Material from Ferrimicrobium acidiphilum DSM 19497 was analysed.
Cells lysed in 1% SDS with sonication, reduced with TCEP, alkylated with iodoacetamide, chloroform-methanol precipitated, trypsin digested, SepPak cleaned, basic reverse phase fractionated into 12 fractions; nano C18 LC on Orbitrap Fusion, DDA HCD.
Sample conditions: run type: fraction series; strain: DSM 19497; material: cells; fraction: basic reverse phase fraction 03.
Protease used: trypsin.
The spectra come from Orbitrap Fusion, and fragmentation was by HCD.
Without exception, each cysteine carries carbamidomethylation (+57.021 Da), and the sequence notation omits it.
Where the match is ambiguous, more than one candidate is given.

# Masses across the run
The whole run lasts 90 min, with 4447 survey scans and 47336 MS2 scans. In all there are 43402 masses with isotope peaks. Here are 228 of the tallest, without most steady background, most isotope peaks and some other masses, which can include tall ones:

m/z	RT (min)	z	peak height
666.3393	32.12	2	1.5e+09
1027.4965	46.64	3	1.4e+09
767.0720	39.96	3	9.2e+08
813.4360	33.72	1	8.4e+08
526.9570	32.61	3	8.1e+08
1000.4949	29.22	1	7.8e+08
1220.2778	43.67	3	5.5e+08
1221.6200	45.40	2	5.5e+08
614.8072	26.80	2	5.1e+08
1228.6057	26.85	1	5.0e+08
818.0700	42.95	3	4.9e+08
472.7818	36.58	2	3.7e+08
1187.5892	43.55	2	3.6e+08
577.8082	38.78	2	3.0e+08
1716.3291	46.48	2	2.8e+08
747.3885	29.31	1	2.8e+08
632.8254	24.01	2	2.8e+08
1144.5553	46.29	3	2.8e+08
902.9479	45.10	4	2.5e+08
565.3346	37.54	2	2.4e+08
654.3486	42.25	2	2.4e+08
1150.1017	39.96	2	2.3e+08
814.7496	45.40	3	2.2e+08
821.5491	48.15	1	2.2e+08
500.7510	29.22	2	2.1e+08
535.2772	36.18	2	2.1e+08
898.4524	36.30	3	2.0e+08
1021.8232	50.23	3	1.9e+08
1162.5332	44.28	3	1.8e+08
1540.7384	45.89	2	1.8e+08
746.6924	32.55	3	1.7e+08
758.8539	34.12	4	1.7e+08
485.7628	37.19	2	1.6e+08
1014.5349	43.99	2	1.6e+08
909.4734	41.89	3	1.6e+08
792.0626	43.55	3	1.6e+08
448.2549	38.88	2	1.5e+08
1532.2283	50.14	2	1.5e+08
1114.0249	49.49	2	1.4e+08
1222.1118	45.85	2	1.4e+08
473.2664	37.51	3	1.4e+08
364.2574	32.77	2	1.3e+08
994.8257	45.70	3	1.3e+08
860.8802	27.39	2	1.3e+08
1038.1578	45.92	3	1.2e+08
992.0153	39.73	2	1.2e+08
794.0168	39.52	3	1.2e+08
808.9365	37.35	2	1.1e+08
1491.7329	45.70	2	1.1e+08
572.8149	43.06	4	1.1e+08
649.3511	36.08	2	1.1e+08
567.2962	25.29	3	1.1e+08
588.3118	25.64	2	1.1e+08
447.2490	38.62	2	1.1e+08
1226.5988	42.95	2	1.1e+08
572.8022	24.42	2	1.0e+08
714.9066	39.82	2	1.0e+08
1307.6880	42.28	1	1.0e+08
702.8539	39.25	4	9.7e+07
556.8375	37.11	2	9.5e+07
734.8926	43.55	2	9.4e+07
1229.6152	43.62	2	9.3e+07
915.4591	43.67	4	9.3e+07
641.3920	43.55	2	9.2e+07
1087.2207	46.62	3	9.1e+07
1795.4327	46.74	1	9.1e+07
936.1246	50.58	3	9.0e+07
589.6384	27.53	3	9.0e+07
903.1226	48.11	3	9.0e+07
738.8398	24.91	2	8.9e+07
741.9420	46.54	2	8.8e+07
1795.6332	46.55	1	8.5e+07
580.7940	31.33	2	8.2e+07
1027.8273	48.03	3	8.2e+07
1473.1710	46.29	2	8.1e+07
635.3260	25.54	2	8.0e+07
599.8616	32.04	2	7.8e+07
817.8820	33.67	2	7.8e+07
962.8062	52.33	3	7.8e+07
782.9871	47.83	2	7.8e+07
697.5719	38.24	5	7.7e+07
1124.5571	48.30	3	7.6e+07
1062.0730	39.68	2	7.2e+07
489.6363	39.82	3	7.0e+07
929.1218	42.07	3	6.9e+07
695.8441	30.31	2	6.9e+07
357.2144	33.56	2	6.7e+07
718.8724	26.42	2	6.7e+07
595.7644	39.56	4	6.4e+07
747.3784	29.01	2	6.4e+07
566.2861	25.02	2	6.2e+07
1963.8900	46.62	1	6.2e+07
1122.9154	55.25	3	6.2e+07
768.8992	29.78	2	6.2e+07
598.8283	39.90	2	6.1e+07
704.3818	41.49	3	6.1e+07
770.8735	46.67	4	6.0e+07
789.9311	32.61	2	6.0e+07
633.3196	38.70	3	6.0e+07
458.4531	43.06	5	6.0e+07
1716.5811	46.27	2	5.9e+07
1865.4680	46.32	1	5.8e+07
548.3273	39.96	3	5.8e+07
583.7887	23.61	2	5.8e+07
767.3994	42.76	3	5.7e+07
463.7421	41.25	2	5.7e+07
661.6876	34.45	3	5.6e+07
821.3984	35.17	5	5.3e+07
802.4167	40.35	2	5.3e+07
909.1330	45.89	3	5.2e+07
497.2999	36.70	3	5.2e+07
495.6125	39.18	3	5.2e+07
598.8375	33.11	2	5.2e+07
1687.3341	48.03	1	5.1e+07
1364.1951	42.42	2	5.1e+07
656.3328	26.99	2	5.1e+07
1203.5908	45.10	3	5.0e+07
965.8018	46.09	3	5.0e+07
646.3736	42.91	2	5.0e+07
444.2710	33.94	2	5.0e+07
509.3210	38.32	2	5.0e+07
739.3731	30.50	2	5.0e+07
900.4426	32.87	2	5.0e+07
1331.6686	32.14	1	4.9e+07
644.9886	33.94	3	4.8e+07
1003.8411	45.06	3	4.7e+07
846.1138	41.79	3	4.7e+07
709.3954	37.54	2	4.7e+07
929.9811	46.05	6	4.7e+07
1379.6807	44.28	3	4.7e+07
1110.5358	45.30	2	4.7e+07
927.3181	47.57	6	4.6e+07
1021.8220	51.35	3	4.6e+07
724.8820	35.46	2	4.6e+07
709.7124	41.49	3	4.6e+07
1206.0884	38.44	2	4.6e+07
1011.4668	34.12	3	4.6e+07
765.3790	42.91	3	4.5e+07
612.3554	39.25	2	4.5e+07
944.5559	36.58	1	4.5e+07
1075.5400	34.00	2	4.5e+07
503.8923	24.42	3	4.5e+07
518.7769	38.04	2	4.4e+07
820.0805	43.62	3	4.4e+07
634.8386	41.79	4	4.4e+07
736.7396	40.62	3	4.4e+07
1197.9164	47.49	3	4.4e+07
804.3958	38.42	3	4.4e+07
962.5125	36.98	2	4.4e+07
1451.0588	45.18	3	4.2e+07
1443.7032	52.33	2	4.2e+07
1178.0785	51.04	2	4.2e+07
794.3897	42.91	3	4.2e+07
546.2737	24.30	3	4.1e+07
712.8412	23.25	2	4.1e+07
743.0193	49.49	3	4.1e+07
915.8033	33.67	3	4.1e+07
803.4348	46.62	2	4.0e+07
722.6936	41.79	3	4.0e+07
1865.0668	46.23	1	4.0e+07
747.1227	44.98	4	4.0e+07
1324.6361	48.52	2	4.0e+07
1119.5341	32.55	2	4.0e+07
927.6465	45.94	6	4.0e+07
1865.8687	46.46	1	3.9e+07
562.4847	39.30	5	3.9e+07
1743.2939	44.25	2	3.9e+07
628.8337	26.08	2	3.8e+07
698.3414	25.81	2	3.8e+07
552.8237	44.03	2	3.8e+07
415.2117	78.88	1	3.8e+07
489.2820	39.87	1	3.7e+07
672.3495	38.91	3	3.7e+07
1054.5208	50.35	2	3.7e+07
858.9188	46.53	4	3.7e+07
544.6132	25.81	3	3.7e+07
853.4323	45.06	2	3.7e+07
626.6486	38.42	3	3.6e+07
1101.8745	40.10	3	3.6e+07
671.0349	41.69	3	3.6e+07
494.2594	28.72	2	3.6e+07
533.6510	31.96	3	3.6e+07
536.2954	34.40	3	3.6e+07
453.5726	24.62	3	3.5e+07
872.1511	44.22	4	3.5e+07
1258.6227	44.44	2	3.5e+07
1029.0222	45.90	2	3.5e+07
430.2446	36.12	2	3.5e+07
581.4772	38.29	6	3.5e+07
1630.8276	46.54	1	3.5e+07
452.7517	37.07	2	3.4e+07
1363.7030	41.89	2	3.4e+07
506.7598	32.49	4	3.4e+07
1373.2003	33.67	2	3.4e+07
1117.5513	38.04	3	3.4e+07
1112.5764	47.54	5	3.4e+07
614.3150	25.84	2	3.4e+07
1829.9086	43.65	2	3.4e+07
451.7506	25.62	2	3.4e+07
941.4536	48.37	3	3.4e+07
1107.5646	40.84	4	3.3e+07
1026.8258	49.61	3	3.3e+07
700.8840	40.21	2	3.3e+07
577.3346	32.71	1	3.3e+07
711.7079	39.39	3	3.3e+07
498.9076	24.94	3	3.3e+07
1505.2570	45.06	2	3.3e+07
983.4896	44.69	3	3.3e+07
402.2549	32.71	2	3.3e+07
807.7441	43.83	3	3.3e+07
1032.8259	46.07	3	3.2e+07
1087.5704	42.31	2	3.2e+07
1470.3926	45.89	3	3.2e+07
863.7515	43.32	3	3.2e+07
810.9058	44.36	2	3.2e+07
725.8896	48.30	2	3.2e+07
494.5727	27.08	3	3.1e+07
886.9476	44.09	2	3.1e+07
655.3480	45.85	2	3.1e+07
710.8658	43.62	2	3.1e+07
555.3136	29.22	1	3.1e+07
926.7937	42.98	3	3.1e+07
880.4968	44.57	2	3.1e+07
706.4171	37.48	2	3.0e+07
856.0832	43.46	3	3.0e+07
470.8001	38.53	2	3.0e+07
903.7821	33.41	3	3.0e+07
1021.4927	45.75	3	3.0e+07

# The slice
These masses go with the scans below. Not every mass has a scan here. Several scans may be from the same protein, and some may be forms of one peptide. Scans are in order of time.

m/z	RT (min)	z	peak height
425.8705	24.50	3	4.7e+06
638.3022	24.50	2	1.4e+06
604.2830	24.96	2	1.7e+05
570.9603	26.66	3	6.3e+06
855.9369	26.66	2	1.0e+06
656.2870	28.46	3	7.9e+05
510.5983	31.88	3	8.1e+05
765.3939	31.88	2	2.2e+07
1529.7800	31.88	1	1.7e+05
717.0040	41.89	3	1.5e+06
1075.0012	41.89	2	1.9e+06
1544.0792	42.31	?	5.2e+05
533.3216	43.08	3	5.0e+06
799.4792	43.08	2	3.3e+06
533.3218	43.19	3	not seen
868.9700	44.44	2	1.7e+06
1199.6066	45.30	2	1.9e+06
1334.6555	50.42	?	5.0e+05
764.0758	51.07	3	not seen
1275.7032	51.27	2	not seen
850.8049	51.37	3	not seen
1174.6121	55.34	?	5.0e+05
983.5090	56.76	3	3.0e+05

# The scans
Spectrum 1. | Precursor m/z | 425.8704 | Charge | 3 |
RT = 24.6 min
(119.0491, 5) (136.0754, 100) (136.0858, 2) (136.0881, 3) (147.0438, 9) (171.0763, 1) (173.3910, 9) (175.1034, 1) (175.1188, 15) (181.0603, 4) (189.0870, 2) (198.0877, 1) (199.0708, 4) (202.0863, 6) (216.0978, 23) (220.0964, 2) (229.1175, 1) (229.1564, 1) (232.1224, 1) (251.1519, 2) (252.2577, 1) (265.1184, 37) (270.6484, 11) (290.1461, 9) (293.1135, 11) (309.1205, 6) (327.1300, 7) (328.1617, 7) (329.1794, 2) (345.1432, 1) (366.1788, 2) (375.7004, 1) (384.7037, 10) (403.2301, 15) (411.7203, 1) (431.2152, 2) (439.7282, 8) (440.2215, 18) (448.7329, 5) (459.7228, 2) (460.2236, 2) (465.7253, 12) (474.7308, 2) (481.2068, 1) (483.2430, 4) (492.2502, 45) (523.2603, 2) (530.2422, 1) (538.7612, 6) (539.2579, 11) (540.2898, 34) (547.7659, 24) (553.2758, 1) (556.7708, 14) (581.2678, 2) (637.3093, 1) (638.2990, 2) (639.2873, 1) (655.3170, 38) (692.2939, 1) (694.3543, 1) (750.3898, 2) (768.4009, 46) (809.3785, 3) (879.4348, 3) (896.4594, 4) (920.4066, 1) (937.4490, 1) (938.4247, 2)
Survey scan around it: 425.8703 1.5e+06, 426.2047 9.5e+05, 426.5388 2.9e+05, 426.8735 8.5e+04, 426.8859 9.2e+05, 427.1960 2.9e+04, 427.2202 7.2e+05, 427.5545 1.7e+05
Proposed sequence: YESQLDHLDR (99%)
Protein: Uncharacterized protein (FEAC_07740, A0A0D8FVP2)
Peaks accounted for: 175.1188: y1; 290.1461: y2; 403.2301: y3; 540.2898: y4; 270.6484: y4^2; 655.3170: y5; 328.1617: y5^2; 768.4009: y6; 384.7037: y6^2; 896.4594: y7; 448.7329: y7^2; 492.2502: y8^2; 556.7708: y9^2; 293.1135: b2; 523.2603: y4-17; 637.3093: y5-18; 750.3898: y6-18; 375.7004: y6-18^2; 879.4348: y7-17; 439.7282: y7-18^2; 440.2215: y7-17^2; 483.2430: y8-18^2; 547.7659: y9-18^2; 265.1184: a2; 638.2990: precursor^2; 198.0877: internal SQ-18; 216.0978: internal SQ; 229.1175: internal LD; 251.1519: internal HL; 327.1300: internal ESQ-18; 329.1794: internal SQL; 345.1432: internal ESQ; 366.1788: internal LDH; 481.2068: internal DHLD; 136.0754: immonium Y

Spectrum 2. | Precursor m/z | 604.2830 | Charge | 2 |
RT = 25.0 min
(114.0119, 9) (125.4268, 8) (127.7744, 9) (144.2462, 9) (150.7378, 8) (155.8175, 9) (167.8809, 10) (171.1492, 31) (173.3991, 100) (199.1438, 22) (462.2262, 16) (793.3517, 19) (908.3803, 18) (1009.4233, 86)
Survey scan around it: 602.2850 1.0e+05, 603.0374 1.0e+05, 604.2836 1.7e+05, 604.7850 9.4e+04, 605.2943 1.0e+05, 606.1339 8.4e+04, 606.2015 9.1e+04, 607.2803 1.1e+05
Proposed sequence: VVTDW[+15.9949]EAESR (40%)
Protein: Epimerase family protein (FEAC_27370, A0A0D8FQI9), if the peptide is right
Peaks accounted for: 462.2262: y4; 793.3517: y6; 908.3803: y7; 1009.4233: y8; 199.1438: b2; 171.1492: a2

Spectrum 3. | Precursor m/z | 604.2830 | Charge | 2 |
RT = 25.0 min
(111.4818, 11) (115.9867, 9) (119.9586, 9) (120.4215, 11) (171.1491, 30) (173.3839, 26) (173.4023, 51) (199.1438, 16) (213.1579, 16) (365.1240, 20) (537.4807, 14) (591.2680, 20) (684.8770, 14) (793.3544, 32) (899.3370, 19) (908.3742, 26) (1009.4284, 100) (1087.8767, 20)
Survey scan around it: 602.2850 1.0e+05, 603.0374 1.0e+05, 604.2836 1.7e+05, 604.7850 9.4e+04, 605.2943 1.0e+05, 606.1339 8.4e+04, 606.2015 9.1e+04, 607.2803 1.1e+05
Proposed sequence: VVTDW[+15.9949]EAESR (40%)
Protein: Epimerase family protein (FEAC_27370, A0A0D8FQI9), if the peptide is right
Peaks accounted for: 591.2680: y5; 793.3544: y6; 908.3742: y7; 1009.4284: y8; 199.1438: b2; 171.1491: a2

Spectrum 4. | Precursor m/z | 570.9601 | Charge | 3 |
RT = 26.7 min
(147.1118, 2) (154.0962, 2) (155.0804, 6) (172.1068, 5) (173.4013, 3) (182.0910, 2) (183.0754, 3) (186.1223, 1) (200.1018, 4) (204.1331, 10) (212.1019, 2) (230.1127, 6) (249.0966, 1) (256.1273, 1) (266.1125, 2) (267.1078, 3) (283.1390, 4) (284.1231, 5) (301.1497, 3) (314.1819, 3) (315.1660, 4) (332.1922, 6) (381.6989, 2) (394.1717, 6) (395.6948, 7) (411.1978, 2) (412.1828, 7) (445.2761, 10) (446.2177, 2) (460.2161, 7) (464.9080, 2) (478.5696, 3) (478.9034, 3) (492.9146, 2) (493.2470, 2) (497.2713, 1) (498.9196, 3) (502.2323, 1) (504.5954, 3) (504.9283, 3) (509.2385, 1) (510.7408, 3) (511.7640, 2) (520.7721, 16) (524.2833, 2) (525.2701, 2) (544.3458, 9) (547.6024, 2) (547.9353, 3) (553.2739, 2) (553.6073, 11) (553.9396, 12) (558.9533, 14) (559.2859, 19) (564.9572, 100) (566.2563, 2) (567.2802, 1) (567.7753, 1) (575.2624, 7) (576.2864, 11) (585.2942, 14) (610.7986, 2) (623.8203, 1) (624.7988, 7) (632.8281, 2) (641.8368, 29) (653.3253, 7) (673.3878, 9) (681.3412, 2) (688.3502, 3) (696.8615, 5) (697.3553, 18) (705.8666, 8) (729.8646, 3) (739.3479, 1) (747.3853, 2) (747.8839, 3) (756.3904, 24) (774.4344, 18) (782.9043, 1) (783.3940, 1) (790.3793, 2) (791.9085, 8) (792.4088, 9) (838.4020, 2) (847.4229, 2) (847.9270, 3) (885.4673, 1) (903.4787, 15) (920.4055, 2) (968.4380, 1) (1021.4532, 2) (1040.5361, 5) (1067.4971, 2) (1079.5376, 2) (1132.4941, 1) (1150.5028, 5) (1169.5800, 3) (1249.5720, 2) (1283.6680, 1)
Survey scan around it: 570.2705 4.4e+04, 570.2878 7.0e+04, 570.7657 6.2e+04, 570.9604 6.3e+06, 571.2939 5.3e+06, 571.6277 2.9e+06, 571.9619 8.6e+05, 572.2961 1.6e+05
Proposed sequence: QATQIEHETEVLQGK (99%)
Protein: Putative zinc ribbon domain protein (FEAC_15470, A0A0D8FU14)
Peaks accounted for: 147.1118: y1; 204.1331: y2; 332.1922: y3; 445.2761: y4; 544.3458: y5; 673.3878: y6; 774.4344: y7; 903.4787: y8; 1040.5361: y9; 520.7721: y9^2; 1169.5800: y10; 585.2942: y10^2; 641.8368: y11^2; 705.8666: y12^2; 756.3904: y13^2; 504.5954: y13^3; 791.9085: y14^2; 200.1018: b2; 301.1497: b3; 186.1223: y2-18; 314.1819: y3-18; 315.1660: y3-17; 885.4673: y8-18; 511.7640: y9-18^2; 576.2864: y10-18^2; 632.8281: y11-18^2; 696.8615: y12-18^2; 697.3553: y12-17^2; 747.3853: y13-18^2; 747.8839: y13-17^2; 782.9043: y14-18^2; 783.3940: y14-17^2; 182.0910: b2-18; 183.0754: b2-17; 283.1390: b3-18; 284.1231: b3-17; 411.1978: b4-18; 412.1828: b4-17; 524.2833: b5-18; 525.2701: b5-17; 653.3253: b6-18; 790.3793: b7-18; 395.6948: b7-18^2; 920.4055: b8-17; 460.2161: b8-18^2; 1021.4532: b9-17; 510.7408: b9-18^2; 1150.5028: b10-17; 575.2624: b10-18^2; 1249.5720: b11-17; 624.7988: b11-18^2; 681.3412: b12-18^2; 172.1068: a2; 564.9572: precursor-18^3; 212.1019: internal TQ-18; 230.1127: internal TQ; 249.0966: internal EH-18; 267.1078: internal EH; 509.2385: internal IEHE; 504.9283: y13^3+i; 792.4088: y14^2+i

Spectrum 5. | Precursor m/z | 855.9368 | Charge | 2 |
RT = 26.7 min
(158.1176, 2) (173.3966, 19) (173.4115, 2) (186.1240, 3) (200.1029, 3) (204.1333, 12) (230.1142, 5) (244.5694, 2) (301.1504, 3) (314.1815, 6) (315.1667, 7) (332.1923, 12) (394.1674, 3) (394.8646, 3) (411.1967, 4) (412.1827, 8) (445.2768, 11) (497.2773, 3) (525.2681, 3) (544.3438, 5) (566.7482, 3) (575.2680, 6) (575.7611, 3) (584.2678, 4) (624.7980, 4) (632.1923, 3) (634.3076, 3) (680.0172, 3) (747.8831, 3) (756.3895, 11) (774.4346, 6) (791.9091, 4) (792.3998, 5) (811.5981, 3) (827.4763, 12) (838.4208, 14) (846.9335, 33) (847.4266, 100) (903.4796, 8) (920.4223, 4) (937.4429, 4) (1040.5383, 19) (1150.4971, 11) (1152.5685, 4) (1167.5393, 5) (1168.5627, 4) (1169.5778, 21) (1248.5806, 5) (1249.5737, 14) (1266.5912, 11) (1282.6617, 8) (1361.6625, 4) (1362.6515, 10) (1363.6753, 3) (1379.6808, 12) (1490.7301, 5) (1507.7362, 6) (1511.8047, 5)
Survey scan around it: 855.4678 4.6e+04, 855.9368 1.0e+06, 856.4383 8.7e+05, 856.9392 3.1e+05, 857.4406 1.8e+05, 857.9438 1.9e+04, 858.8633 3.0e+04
Same neutral mass as scan 4, in a different charge state and at about the same time. The peaks in common include that scan's y4, y5, y7, y8, y9, y10, y13^2 and y14^2.
Proposed sequence: QATQIEHETEVLQGK (99%)
Protein: Putative zinc ribbon domain protein (FEAC_15470, A0A0D8FU14)
Peaks accounted for: 204.1333: y2; 332.1923: y3; 445.2768: y4; 544.3438: y5; 774.4346: y7; 903.4796: y8; 1040.5383: y9; 1169.5778: y10; 1282.6617: y11; 756.3895: y13^2; 791.9091: y14^2; 200.1029: b2; 301.1504: b3; 937.4429: b8; 584.2678: b10^2; 1266.5912: b11; 1379.6808: b12; 1507.7362: b13; 186.1240: y2-18; 314.1815: y3-18; 315.1667: y3-17; 411.1967: b4-18; 412.1827: b4-17; 525.2681: b5-17; 1150.4971: b10-17; 575.2680: b10-18^2; 1248.5806: b11-18; 1249.5737: b11-17; 624.7980: b11-18^2; 1361.6625: b12-18; 1362.6515: b12-17; 846.9335: precursor-18^2; 847.4266: precursor-17^2; 230.1142: internal TQ

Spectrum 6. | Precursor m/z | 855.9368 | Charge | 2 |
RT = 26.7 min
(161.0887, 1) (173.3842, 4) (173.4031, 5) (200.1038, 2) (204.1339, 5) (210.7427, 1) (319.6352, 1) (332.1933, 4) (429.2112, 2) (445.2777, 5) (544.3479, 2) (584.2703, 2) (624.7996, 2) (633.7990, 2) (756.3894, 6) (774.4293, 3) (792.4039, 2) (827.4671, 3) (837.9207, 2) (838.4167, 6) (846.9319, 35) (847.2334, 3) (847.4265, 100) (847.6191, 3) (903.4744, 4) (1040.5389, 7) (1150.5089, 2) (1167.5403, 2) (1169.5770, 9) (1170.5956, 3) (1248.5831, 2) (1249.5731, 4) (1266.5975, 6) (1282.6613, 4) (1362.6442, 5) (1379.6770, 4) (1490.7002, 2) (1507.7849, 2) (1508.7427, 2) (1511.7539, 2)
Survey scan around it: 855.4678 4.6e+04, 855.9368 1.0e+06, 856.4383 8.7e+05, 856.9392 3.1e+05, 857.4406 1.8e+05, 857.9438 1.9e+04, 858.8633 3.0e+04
Same precursor as scan 5 and at about the same time. Recurring here: scan 5's y4, y5, y7, y8, y9, y10, y11 and y13^2.
Proposed sequence: QATQIEHETEVLQGK (99%)
Protein: Putative zinc ribbon domain protein (FEAC_15470, A0A0D8FU14)
Peaks accounted for: 204.1339: y2; 332.1933: y3; 445.2777: y4; 544.3479: y5; 774.4293: y7; 903.4744: y8; 1040.5389: y9; 1169.5770: y10; 1282.6613: y11; 1511.7539: y13; 756.3894: y13^2; 200.1038: b2; 429.2112: b4; 1167.5403: b10; 584.2703: b10^2; 1266.5975: b11; 633.7990: b11^2; 1379.6770: b12; 1150.5089: b10-17; 1248.5831: b11-18; 1249.5731: b11-17; 624.7996: b11-18^2; 1362.6442: b12-17; 1490.7002: b13-17; 846.9319: precursor-18^2; 847.4265: precursor-17^2

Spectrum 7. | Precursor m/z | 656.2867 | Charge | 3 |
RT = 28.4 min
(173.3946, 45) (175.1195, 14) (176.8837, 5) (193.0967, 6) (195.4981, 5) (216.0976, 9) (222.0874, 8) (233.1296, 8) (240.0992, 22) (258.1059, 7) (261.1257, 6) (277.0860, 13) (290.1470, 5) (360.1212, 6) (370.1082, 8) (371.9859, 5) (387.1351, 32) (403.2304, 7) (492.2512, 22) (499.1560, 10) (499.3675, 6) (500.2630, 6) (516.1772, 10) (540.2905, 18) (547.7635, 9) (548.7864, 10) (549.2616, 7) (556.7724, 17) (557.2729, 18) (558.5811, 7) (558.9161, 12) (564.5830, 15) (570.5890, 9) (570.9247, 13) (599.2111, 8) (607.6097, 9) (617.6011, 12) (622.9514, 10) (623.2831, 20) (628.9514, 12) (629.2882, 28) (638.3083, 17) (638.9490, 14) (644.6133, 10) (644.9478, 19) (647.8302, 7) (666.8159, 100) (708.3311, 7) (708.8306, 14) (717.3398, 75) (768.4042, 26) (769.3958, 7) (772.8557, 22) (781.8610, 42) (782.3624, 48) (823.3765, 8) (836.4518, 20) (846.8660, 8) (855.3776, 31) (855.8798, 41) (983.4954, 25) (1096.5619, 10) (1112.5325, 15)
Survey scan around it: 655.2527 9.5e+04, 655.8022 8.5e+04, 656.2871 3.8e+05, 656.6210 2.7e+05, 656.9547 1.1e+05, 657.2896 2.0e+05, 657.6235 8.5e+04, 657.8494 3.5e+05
Compared with scan 1, this peptide measures about 691.25 Da heavier. The peaks in common include scan 1's y1, y2, y3, y4, y6, y8^2 and y9^2.
Proposed sequence: EQM[+15.9949]ETGYESQLDHLDR (99%)
Protein: Uncharacterized protein (FEAC_07740, A0A0D8FVP2)
Peaks accounted for: 175.1195: y1; 290.1470: y2; 403.2304: y3; 540.2905: y4; 768.4042: y6; 983.4954: y8; 492.2512: y8^2; 1112.5325: y9; 556.7724: y9^2; 638.3083: y10^2; 666.8159: y11^2; 717.3398: y12^2; 781.8610: y13^2; 855.3776: y14^2; 570.5890: y14^3; 547.7635: y9-18^2; 708.3311: y12-18^2; 708.8306: y12-17^2; 772.8557: y13-18^2; 823.3765: y14-64^2; 846.8660: y14-17^2; 240.0992: b2-18; 387.1351: b3-18; 516.1772: b4-18; 216.0976: internal SQ; 277.0860: internal M[+15.9949]E; 557.2729: y9^2+i; 570.9247: y14^3+i; 782.3624: y13^2+i; 855.8798: y14^2+i

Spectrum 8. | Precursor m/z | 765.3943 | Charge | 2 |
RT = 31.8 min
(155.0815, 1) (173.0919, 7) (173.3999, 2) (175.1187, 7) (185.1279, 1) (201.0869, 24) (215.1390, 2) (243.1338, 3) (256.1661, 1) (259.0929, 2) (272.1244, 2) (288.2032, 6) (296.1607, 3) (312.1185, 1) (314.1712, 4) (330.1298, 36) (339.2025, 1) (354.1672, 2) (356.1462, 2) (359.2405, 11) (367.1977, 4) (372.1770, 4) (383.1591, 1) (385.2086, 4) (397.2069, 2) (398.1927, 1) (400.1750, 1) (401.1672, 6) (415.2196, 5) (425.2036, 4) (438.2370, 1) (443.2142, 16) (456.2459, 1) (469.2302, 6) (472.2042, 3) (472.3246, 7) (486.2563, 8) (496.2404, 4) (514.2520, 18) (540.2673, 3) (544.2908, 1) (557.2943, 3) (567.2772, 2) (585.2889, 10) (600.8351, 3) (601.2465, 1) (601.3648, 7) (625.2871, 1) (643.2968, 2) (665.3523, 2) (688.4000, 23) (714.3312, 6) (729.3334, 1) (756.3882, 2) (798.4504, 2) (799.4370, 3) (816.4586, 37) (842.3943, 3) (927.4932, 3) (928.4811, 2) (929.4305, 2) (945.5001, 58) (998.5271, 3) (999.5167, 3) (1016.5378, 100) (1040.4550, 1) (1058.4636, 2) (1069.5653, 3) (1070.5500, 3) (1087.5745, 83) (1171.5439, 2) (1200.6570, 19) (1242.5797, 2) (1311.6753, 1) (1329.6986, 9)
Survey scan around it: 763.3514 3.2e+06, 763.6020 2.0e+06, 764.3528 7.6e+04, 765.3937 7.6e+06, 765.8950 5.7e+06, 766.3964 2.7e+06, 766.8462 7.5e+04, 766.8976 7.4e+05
Proposed sequence: AEELAAEQSELALR (99%)
Protein: Putative zinc ribbon domain protein (FEAC_15470, A0A0D8FU14)
Peaks accounted for: 175.1187: y1; 288.2032: y2; 359.2405: y3; 472.3246: y4; 601.3648: y5; 688.4000: y6; 816.4586: y7; 945.5001: y8; 1016.5378: y9; 1087.5745: y10; 544.2908: y10^2; 1200.6570: y11; 600.8351: y11^2; 1329.6986: y12; 665.3523: y12^2; 201.0869: b2; 330.1298: b3; 443.2142: b4; 514.2520: b5; 585.2889: b6; 714.3312: b7; 842.3943: b8; 929.4305: b9; 1058.4636: b10; 1171.5439: b11; 1242.5797: b12; 798.4504: y7-18; 799.4370: y7-17; 927.4932: y8-18; 928.4811: y8-17; 998.5271: y9-18; 999.5167: y9-17; 1069.5653: y10-18; 1070.5500: y10-17; 312.1185: b3-18; 425.2036: b4-18; 496.2404: b5-18; 567.2772: b6-18; 1040.4550: b10-18; 173.0919: a2; 415.2196: a4; 486.2563: a5; 557.2943: a6; 756.3882: precursor-18^2; 185.1279: internal LA; 215.1390: internal EL-28; 243.1338: internal EL; 256.1661: internal LAA; 259.0929: internal EE; 272.1244: internal AAE; 296.1607: internal ELA-18; 314.1712: internal ELA; 354.1672: internal EEL-18; 372.1770: internal EEL; 385.2086: internal ELAA

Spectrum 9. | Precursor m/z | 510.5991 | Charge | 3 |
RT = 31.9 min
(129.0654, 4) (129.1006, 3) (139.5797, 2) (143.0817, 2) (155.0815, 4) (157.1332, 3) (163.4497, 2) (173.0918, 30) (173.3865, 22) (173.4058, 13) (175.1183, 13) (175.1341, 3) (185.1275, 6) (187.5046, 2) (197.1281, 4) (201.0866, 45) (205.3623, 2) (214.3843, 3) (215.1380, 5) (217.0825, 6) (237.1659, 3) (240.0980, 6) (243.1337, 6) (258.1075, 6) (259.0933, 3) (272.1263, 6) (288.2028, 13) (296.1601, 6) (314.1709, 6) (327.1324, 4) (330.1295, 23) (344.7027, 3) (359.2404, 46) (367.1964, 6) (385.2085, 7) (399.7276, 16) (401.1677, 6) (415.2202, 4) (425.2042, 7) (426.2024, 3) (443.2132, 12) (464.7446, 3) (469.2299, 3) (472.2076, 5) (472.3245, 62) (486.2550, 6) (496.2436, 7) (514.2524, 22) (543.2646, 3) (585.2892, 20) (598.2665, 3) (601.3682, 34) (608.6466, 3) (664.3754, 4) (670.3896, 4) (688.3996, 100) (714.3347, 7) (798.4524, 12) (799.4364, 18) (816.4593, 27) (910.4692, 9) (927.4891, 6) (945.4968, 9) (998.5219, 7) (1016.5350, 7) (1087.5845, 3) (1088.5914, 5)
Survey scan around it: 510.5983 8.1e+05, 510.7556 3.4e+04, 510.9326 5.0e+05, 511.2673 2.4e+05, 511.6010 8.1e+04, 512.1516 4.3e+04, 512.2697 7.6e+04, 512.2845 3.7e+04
The same neutral mass as scan 8, at another charge and at about the same time. The peaks in common include that scan's y3, y4, y5, y6, y7, y8, y9 and y10.
Proposed sequence: AEELAAEQSELALR (99%)
Protein: Putative zinc ribbon domain protein (FEAC_15470, A0A0D8FU14)
Peaks accounted for: 175.1183: y1; 288.2028: y2; 359.2404: y3; 472.3245: y4; 601.3682: y5; 688.3996: y6; 344.7027: y6^2; 816.4593: y7; 945.4968: y8; 1016.5350: y9; 1087.5845: y10; 201.0866: b2; 330.1295: b3; 443.2132: b4; 514.2524: b5; 585.2892: b6; 714.3347: b7; 670.3896: y6-18; 798.4524: y7-18; 799.4364: y7-17; 399.7276: y7-18^2; 927.4891: y8-18; 464.7446: y8-17^2; 998.5219: y9-18; 425.2042: b4-18; 496.2436: b5-18; 173.0918: a2; 415.2202: a4; 486.2550: a5; 143.0817: internal AA; 157.1332: internal LA-28; 185.1275: internal LA; 215.1380: internal EL-28; 217.0825: internal SE; 240.0980: internal EQ-18; 243.1337: internal EL; 258.1075: internal EQ; 259.0933: internal EE; 272.1263: internal AAE; 296.1601: internal ELA-18; 314.1709: internal ELA; 385.2085: internal ELAA

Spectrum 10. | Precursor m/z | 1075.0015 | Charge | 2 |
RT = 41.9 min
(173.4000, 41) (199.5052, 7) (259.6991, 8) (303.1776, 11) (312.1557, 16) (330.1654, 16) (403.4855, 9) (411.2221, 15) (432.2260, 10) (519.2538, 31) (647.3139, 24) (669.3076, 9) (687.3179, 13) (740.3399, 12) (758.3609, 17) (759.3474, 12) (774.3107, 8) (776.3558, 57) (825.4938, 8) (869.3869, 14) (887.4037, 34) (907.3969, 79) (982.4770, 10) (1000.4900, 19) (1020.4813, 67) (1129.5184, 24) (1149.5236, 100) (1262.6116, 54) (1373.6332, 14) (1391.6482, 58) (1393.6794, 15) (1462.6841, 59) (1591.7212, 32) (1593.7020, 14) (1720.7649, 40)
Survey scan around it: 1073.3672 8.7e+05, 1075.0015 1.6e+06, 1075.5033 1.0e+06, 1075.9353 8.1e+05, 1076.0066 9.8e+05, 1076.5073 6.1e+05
Proposed sequence: LDTVEEAELELMEQSEQR (99%)
Protein: Putative zinc ribbon domain protein (FEAC_15470, A0A0D8FU14)
Peaks accounted for: 303.1776: y2; 432.2260: y3; 519.2538: y4; 647.3139: y5; 776.3558: y6; 907.3969: y7; 1020.4813: y8; 1149.5236: y9; 1262.6116: y10; 1391.6482: y11; 1462.6841: y12; 1591.7212: y13; 1720.7649: y14; 330.1654: b3; 687.3179: b6; 758.3609: b7; 887.4037: b8; 1000.4900: b9; 1129.5184: b10; 1373.6332: b12; 312.1557: b3-18; 411.2221: b4-18; 669.3076: b6-18; 740.3399: b7-18; 869.3869: b8-18; 982.4770: b9-18

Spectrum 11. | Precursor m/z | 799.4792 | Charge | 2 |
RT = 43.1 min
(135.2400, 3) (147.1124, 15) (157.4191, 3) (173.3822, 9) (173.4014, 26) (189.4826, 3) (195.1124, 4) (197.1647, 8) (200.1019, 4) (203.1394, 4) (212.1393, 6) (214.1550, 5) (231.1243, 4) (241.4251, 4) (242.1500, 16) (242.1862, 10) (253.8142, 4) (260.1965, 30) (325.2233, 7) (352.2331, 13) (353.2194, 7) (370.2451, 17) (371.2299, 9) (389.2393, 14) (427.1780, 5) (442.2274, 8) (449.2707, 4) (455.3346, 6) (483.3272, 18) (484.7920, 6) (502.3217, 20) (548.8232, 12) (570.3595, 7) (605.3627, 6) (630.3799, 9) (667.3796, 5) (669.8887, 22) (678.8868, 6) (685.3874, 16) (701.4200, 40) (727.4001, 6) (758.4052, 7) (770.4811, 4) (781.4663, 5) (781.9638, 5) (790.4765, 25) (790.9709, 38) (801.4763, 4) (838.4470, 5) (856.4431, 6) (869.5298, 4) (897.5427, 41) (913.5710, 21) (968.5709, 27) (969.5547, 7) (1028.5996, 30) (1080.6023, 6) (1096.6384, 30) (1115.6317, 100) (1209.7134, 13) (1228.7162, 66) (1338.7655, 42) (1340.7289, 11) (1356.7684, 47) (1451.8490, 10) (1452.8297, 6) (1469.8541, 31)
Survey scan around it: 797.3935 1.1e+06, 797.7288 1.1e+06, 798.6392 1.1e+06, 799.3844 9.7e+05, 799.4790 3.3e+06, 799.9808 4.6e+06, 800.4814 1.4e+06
Proposed sequence: KLQLSDLVAQLEIK (99%)
Protein: Putative zinc ribbon domain protein (FEAC_15470, A0A0D8FU14)
Peaks accounted for: 147.1124: y1; 260.1965: y2; 389.2393: y3; 502.3217: y4; 630.3799: y5; 701.4200: y6; 913.5710: y8; 1028.5996: y9; 1115.6317: y10; 1228.7162: y11; 1356.7684: y12; 678.8868: y12^2; 1469.8541: y13; 242.1862: b2; 370.2451: b3; 483.3272: b4; 570.3595: b5; 685.3874: b6; 897.5427: b8; 449.2707: b8^2; 968.5709: b9; 484.7920: b9^2; 1096.6384: b10; 548.8232: b10^2; 1209.7134: b11; 605.3627: b11^2; 1338.7655: b12; 669.8887: b12^2; 1451.8490: b13; 371.2299: y3-18; 1452.8297: y13-17; 352.2331: b3-18; 353.2194: b3-17; 667.3796: b6-18; 455.3346: a4; 790.4765: precursor-18^2; 790.9709: precursor-17^2; 200.1019: internal AQ; 214.1550: internal LQ-28; 242.1500: internal LQ; 442.2274: internal AQLE

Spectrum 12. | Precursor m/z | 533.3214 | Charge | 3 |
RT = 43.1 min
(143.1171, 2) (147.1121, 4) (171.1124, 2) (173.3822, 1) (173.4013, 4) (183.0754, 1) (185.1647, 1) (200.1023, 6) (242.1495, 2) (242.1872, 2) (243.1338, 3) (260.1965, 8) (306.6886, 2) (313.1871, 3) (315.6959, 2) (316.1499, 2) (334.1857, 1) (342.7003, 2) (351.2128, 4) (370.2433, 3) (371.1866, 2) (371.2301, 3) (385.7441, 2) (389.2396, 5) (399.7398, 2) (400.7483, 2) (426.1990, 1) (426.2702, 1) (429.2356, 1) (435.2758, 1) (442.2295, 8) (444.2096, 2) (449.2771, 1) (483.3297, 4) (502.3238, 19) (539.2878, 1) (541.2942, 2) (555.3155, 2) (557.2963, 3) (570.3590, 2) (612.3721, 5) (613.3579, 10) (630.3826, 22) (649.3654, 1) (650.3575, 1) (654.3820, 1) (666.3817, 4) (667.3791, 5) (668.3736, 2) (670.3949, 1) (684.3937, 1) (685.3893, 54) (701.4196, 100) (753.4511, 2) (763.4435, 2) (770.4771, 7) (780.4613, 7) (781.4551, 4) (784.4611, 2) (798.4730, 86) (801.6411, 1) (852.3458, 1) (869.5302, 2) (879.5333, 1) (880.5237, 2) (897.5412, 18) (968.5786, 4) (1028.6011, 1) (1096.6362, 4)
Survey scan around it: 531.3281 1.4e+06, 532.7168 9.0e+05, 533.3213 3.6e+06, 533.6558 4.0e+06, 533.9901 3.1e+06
The same neutral mass as scan 11, in a different charge state and at about the same time. The peaks in common include scan 11's b10, y1, y2, y3, y4, y5, y6 and y9.
Proposed sequence: KLQLSDLVAQLEIK (99%)
Protein: Putative zinc ribbon domain protein (FEAC_15470, A0A0D8FU14)
Peaks accounted for: 147.1121: y1; 260.1965: y2; 389.2396: y3; 502.3238: y4; 630.3826: y5; 315.6959: y5^2; 701.4196: y6; 351.2128: y6^2; 400.7483: y7^2; 1028.6011: y9; 242.1872: b2; 370.2433: b3; 483.3297: b4; 570.3590: b5; 685.3893: b6; 798.4730: b7; 399.7398: b7^2; 897.5412: b8; 449.2771: b8^2; 968.5786: b9; 1096.6362: b10; 371.2301: y3-18; 612.3721: y5-18; 613.3579: y5-17; 306.6886: y5-18^2; 684.3937: y6-17; 342.7003: y6-17^2; 667.3791: b6-18; 780.4613: b7-18; 879.5333: b8-18; 770.4771: a7; 143.1171: internal VA-28; 171.1124: internal VA; 200.1023: internal AQ; 242.1495: internal LQ; 243.1338: internal LE; 313.1871: internal AQL; 316.1499: internal LSD; 429.2356: internal LSDL; 442.2295: internal AQLE; 444.2096: internal QLSD

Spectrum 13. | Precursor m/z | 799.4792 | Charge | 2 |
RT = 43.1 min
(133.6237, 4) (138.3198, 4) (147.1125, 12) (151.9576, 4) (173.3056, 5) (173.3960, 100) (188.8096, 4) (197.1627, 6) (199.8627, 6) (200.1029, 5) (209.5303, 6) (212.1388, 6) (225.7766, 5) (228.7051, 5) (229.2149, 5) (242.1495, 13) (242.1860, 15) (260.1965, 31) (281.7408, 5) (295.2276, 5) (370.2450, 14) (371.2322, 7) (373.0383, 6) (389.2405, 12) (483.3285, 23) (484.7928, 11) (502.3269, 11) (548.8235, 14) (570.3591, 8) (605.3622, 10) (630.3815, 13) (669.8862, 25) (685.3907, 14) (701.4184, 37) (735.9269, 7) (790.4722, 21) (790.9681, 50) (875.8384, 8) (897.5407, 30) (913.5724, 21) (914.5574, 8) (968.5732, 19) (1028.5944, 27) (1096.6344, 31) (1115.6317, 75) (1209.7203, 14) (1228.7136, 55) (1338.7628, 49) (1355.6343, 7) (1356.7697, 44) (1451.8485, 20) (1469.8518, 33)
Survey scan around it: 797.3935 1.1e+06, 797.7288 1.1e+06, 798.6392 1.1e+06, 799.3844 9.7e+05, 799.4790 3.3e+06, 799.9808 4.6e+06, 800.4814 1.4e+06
Same precursor as scan 11 and at about the same time. Recurring here: that scan's y5, y6, y8, y9, y10, y11, y12 and y13.
Proposed sequence: KLQLSDLVAQLEIK (99%)
Protein: Putative zinc ribbon domain protein (FEAC_15470, A0A0D8FU14)
Peaks accounted for: 147.1125: y1; 260.1965: y2; 389.2405: y3; 502.3269: y4; 630.3815: y5; 701.4184: y6; 913.5724: y8; 1028.5944: y9; 1115.6317: y10; 1228.7136: y11; 1356.7697: y12; 1469.8518: y13; 242.1860: b2; 370.2450: b3; 483.3285: b4; 570.3591: b5; 685.3907: b6; 897.5407: b8; 968.5732: b9; 484.7928: b9^2; 1096.6344: b10; 548.8235: b10^2; 1209.7203: b11; 605.3622: b11^2; 1338.7628: b12; 669.8862: b12^2; 1451.8485: b13; 371.2322: y3-18; 790.4722: precursor-18^2; 790.9681: precursor-17^2; 200.1029: internal AQ; 242.1495: internal LQ

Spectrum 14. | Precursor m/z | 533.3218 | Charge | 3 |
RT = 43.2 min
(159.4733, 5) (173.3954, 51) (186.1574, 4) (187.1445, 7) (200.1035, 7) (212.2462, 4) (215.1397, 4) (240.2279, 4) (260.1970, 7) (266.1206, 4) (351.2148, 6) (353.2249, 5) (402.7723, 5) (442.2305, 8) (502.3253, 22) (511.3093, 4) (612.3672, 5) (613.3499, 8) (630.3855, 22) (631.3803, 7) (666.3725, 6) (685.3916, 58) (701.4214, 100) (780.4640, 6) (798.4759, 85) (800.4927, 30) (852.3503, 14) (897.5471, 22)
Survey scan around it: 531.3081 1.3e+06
The same neutral mass as scan 11, in a different charge state and at about the same time. Shared peaks include that scan's b6, b8, y2, y4, y5 and y6.
Proposed sequence: KLQLSDLVAQLEIK (90%)
Protein: Putative zinc ribbon domain protein (FEAC_15470, A0A0D8FU14)
Peaks accounted for: 260.1970: y2; 502.3253: y4; 630.3855: y5; 701.4214: y6; 351.2148: y6^2; 800.4927: y7; 685.3916: b6; 798.4759: b7; 897.5471: b8; 780.4640: b7-18; 200.1035: internal AQ; 442.2305: internal AQLE

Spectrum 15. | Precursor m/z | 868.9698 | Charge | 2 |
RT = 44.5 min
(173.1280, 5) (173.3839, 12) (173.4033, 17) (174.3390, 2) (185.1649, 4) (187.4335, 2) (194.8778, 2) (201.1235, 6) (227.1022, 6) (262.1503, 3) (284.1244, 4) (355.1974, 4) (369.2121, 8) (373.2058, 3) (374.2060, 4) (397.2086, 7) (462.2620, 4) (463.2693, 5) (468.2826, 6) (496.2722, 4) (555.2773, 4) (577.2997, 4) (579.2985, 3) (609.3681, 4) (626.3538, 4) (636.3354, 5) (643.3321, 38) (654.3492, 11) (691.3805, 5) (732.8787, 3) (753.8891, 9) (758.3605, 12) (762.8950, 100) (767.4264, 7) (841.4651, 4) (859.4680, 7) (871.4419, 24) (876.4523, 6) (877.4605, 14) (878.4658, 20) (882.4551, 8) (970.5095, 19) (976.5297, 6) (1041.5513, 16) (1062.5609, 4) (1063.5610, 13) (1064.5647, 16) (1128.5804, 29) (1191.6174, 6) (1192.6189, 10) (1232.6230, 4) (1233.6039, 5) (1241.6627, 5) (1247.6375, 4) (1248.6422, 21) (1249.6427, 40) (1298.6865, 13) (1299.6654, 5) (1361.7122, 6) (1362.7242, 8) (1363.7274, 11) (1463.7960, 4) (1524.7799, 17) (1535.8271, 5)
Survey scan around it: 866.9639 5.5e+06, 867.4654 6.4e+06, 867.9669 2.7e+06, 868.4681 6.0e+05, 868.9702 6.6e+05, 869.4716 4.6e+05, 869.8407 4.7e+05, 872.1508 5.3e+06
Proposed sequence: VIPEGLSAVIDPNAWR (99%)
Protein: Phosphoribosylformylglycinamidine cyclo-ligase (purM, A0A0D8FWI1)
Peaks accounted for: 643.3321: y5; 758.3605: y6; 871.4419: y7; 970.5095: y8; 1041.5513: y9; 1128.5804: y10; 1241.6627: y11; 1298.6865: y12; 1524.7799: y14; 762.8950: y14^2; 496.2722: b5; 767.4264: b8; 753.8891: y14-18^2; 185.1649: a2; 468.2826: a5; 173.1280: internal LS-28; 201.1235: internal LS; 227.1022: internal PE; 284.1244: internal PEG; 397.2086: internal IPEG; 555.2773: internal PEGLSA

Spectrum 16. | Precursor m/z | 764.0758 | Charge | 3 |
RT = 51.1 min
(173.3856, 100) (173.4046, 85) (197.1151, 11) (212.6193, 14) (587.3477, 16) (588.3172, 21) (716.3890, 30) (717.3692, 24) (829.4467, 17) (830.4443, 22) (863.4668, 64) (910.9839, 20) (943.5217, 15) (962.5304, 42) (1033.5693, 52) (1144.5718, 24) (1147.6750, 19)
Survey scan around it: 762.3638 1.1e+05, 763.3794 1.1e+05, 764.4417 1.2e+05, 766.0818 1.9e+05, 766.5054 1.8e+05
Proposed sequence: LAVTSPGGM[+15.9949]TAAAIAVFEELGLR (90%)
Protein: Pyrroline-5-carboxylate reductase (proC, A0A0D8FWI9)
Peaks accounted for: 587.3477: y5; 716.3890: y6; 863.4668: y7; 962.5304: y8; 1033.5693: y9; 1144.5718: b13

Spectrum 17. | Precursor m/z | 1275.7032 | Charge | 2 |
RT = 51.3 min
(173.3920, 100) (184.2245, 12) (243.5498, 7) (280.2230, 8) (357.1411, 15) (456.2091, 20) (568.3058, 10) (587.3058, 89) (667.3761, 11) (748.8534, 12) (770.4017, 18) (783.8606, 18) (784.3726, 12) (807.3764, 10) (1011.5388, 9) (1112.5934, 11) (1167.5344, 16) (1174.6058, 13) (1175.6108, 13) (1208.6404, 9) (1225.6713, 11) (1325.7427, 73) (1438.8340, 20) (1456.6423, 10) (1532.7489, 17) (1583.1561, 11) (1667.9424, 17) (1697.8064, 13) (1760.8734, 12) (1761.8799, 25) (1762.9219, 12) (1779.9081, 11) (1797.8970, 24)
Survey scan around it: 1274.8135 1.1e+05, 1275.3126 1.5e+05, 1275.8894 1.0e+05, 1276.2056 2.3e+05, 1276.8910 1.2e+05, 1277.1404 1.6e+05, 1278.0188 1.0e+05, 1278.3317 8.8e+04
Proposed sequence: LAELDDLITQLPEPTVSLIQSVR (60%)
Protein: Putative zinc ribbon domain protein (FEAC_15470, A0A0D8FU14), if the peptide is right
Peaks accounted for: 1325.7427: y12; 1438.8340: y13; 1667.9424: y15; 770.4017: b7; 1112.5934: b10; 1225.6713: b11; 1208.6404: b11-17

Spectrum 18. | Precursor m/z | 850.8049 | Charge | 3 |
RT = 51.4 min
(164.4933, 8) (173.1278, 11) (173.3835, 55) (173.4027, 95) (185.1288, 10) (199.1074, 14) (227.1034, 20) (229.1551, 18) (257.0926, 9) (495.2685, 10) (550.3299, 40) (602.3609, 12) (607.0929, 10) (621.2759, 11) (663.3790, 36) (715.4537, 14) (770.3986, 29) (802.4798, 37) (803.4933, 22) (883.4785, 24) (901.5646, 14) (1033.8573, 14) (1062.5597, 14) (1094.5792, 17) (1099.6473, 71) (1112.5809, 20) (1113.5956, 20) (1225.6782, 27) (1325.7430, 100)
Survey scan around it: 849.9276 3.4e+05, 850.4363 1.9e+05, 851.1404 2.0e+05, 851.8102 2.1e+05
Proposed sequence: LAELDDLITQLPEPTVSLIQSVR (90%)
Protein: Putative zinc ribbon domain protein (FEAC_15470, A0A0D8FU14)
Peaks accounted for: 602.3609: y5; 715.4537: y6; 802.4798: y7; 1099.6473: y10; 550.3299: y10^2; 1325.7430: y12; 663.3790: y12^2; 185.1288: b2; 770.3986: b7; 883.4785: b8; 1112.5809: b10; 1225.6782: b11; 1094.5792: b10-18; 199.1074: internal PT; 227.1034: internal PE

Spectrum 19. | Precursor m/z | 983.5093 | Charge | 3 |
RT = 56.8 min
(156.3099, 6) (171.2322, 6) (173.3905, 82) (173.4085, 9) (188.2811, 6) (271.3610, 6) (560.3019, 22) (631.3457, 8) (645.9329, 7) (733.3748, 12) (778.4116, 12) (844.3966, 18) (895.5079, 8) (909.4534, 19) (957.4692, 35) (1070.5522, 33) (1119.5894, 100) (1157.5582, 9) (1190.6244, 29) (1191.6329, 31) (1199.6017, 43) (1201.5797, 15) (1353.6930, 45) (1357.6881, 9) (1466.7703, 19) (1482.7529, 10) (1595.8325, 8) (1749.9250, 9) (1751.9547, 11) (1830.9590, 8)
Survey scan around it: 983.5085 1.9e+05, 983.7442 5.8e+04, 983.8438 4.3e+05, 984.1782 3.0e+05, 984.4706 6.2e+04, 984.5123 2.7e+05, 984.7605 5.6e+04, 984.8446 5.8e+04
Proposed sequence: EHTLYEALIEPSVLYAPIMLEFVDR (90%)
Protein: Phosphoribosylformylglycinamidine cyclo-ligase (purM, A0A0D8FWI1)
Peaks accounted for: 778.4116: y6; 909.4534: y7; 1119.5894: y9; 560.3019: y9^2; 1190.6244: y10; 1353.6930: y11; 1466.7703: y12; 1749.9250: y15; 844.3966: b7; 957.4692: b8; 1070.5522: b9; 1199.6017: b10; 1482.7529: b13; 1595.8325: b14; 631.3457: internal PSVLYA; 1191.6329: y10+i

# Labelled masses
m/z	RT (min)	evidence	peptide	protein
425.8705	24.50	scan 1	YESQLDHLDR	Uncharacterized protein (A0A0D8FVP2)
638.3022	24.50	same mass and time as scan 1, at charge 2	YESQLDHLDR	Uncharacterized protein (A0A0D8FVP2)
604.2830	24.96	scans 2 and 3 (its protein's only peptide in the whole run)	VVTDW[+15.9949]EAESR (only a guess)	Epimerase family protein (A0A0D8FQI9), if the peptide is right (rests on one peptide)
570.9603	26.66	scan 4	QATQIEHETEVLQGK	Putative zinc ribbon domain protein (A0A0D8FU14)
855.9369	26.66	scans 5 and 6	QATQIEHETEVLQGK	Putative zinc ribbon domain protein (A0A0D8FU14)
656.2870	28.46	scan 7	EQM[+15.9949]ETGYESQLDHLDR	Uncharacterized protein (A0A0D8FVP2)
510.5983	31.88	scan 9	AEELAAEQSELALR	Putative zinc ribbon domain protein (A0A0D8FU14)
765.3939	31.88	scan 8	AEELAAEQSELALR	Putative zinc ribbon domain protein (A0A0D8FU14)
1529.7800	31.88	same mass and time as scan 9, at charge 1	AEELAAEQSELALR	Putative zinc ribbon domain protein (A0A0D8FU14)
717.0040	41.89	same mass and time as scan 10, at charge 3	LDTVEEAELELMEQSEQR	Putative zinc ribbon domain protein (A0A0D8FU14)
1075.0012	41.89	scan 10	LDTVEEAELELMEQSEQR	Putative zinc ribbon domain protein (A0A0D8FU14)
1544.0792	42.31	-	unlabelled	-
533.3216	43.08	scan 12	KLQLSDLVAQLEIK	Putative zinc ribbon domain protein (A0A0D8FU14)
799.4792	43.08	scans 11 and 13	KLQLSDLVAQLEIK	Putative zinc ribbon domain protein (A0A0D8FU14)
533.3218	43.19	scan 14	KLQLSDLVAQLEIK	Putative zinc ribbon domain protein (A0A0D8FU14)
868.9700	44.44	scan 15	VIPEGLSAVIDPNAWR	purM
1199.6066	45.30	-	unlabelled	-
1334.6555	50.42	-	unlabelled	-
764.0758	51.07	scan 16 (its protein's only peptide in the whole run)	LAVTSPGGM[+15.9949]TAAAIAVFEELGLR	proC (rests on one peptide)
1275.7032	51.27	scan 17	LAELDDLITQLPEPTVSLIQSVR (uncertain)	Putative zinc ribbon domain protein (A0A0D8FU14), if the peptide is right
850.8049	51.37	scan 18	LAELDDLITQLPEPTVSLIQSVR	Putative zinc ribbon domain protein (A0A0D8FU14)
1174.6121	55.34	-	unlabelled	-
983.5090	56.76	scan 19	EHTLYEALIEPSVLYAPIMLEFVDR	purM

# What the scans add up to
- Scans 1 and 7: 2 peptides of Uncharacterized protein (FEAC_07740, A0A0D8FVP2). These scans cover residues 5-20 of its 264 residues.
- Scans 4, 5, 6, 8, 9, 10, 11, 12, 13, 14 and 18: 5 peptides of Putative zinc ribbon domain protein (FEAC_15470, A0A0D8FU14). These scans cover residues 58-71, 86-132 and 158-180 of its 236 residues. Scan 17 may belong here too.
- Scans 15 and 19: 2 peptides of Phosphoribosylformylglycinamidine cyclo-ligase (purM, A0A0D8FWI1). These scans cover residues 210-234 and 255-270 of its 334 residues.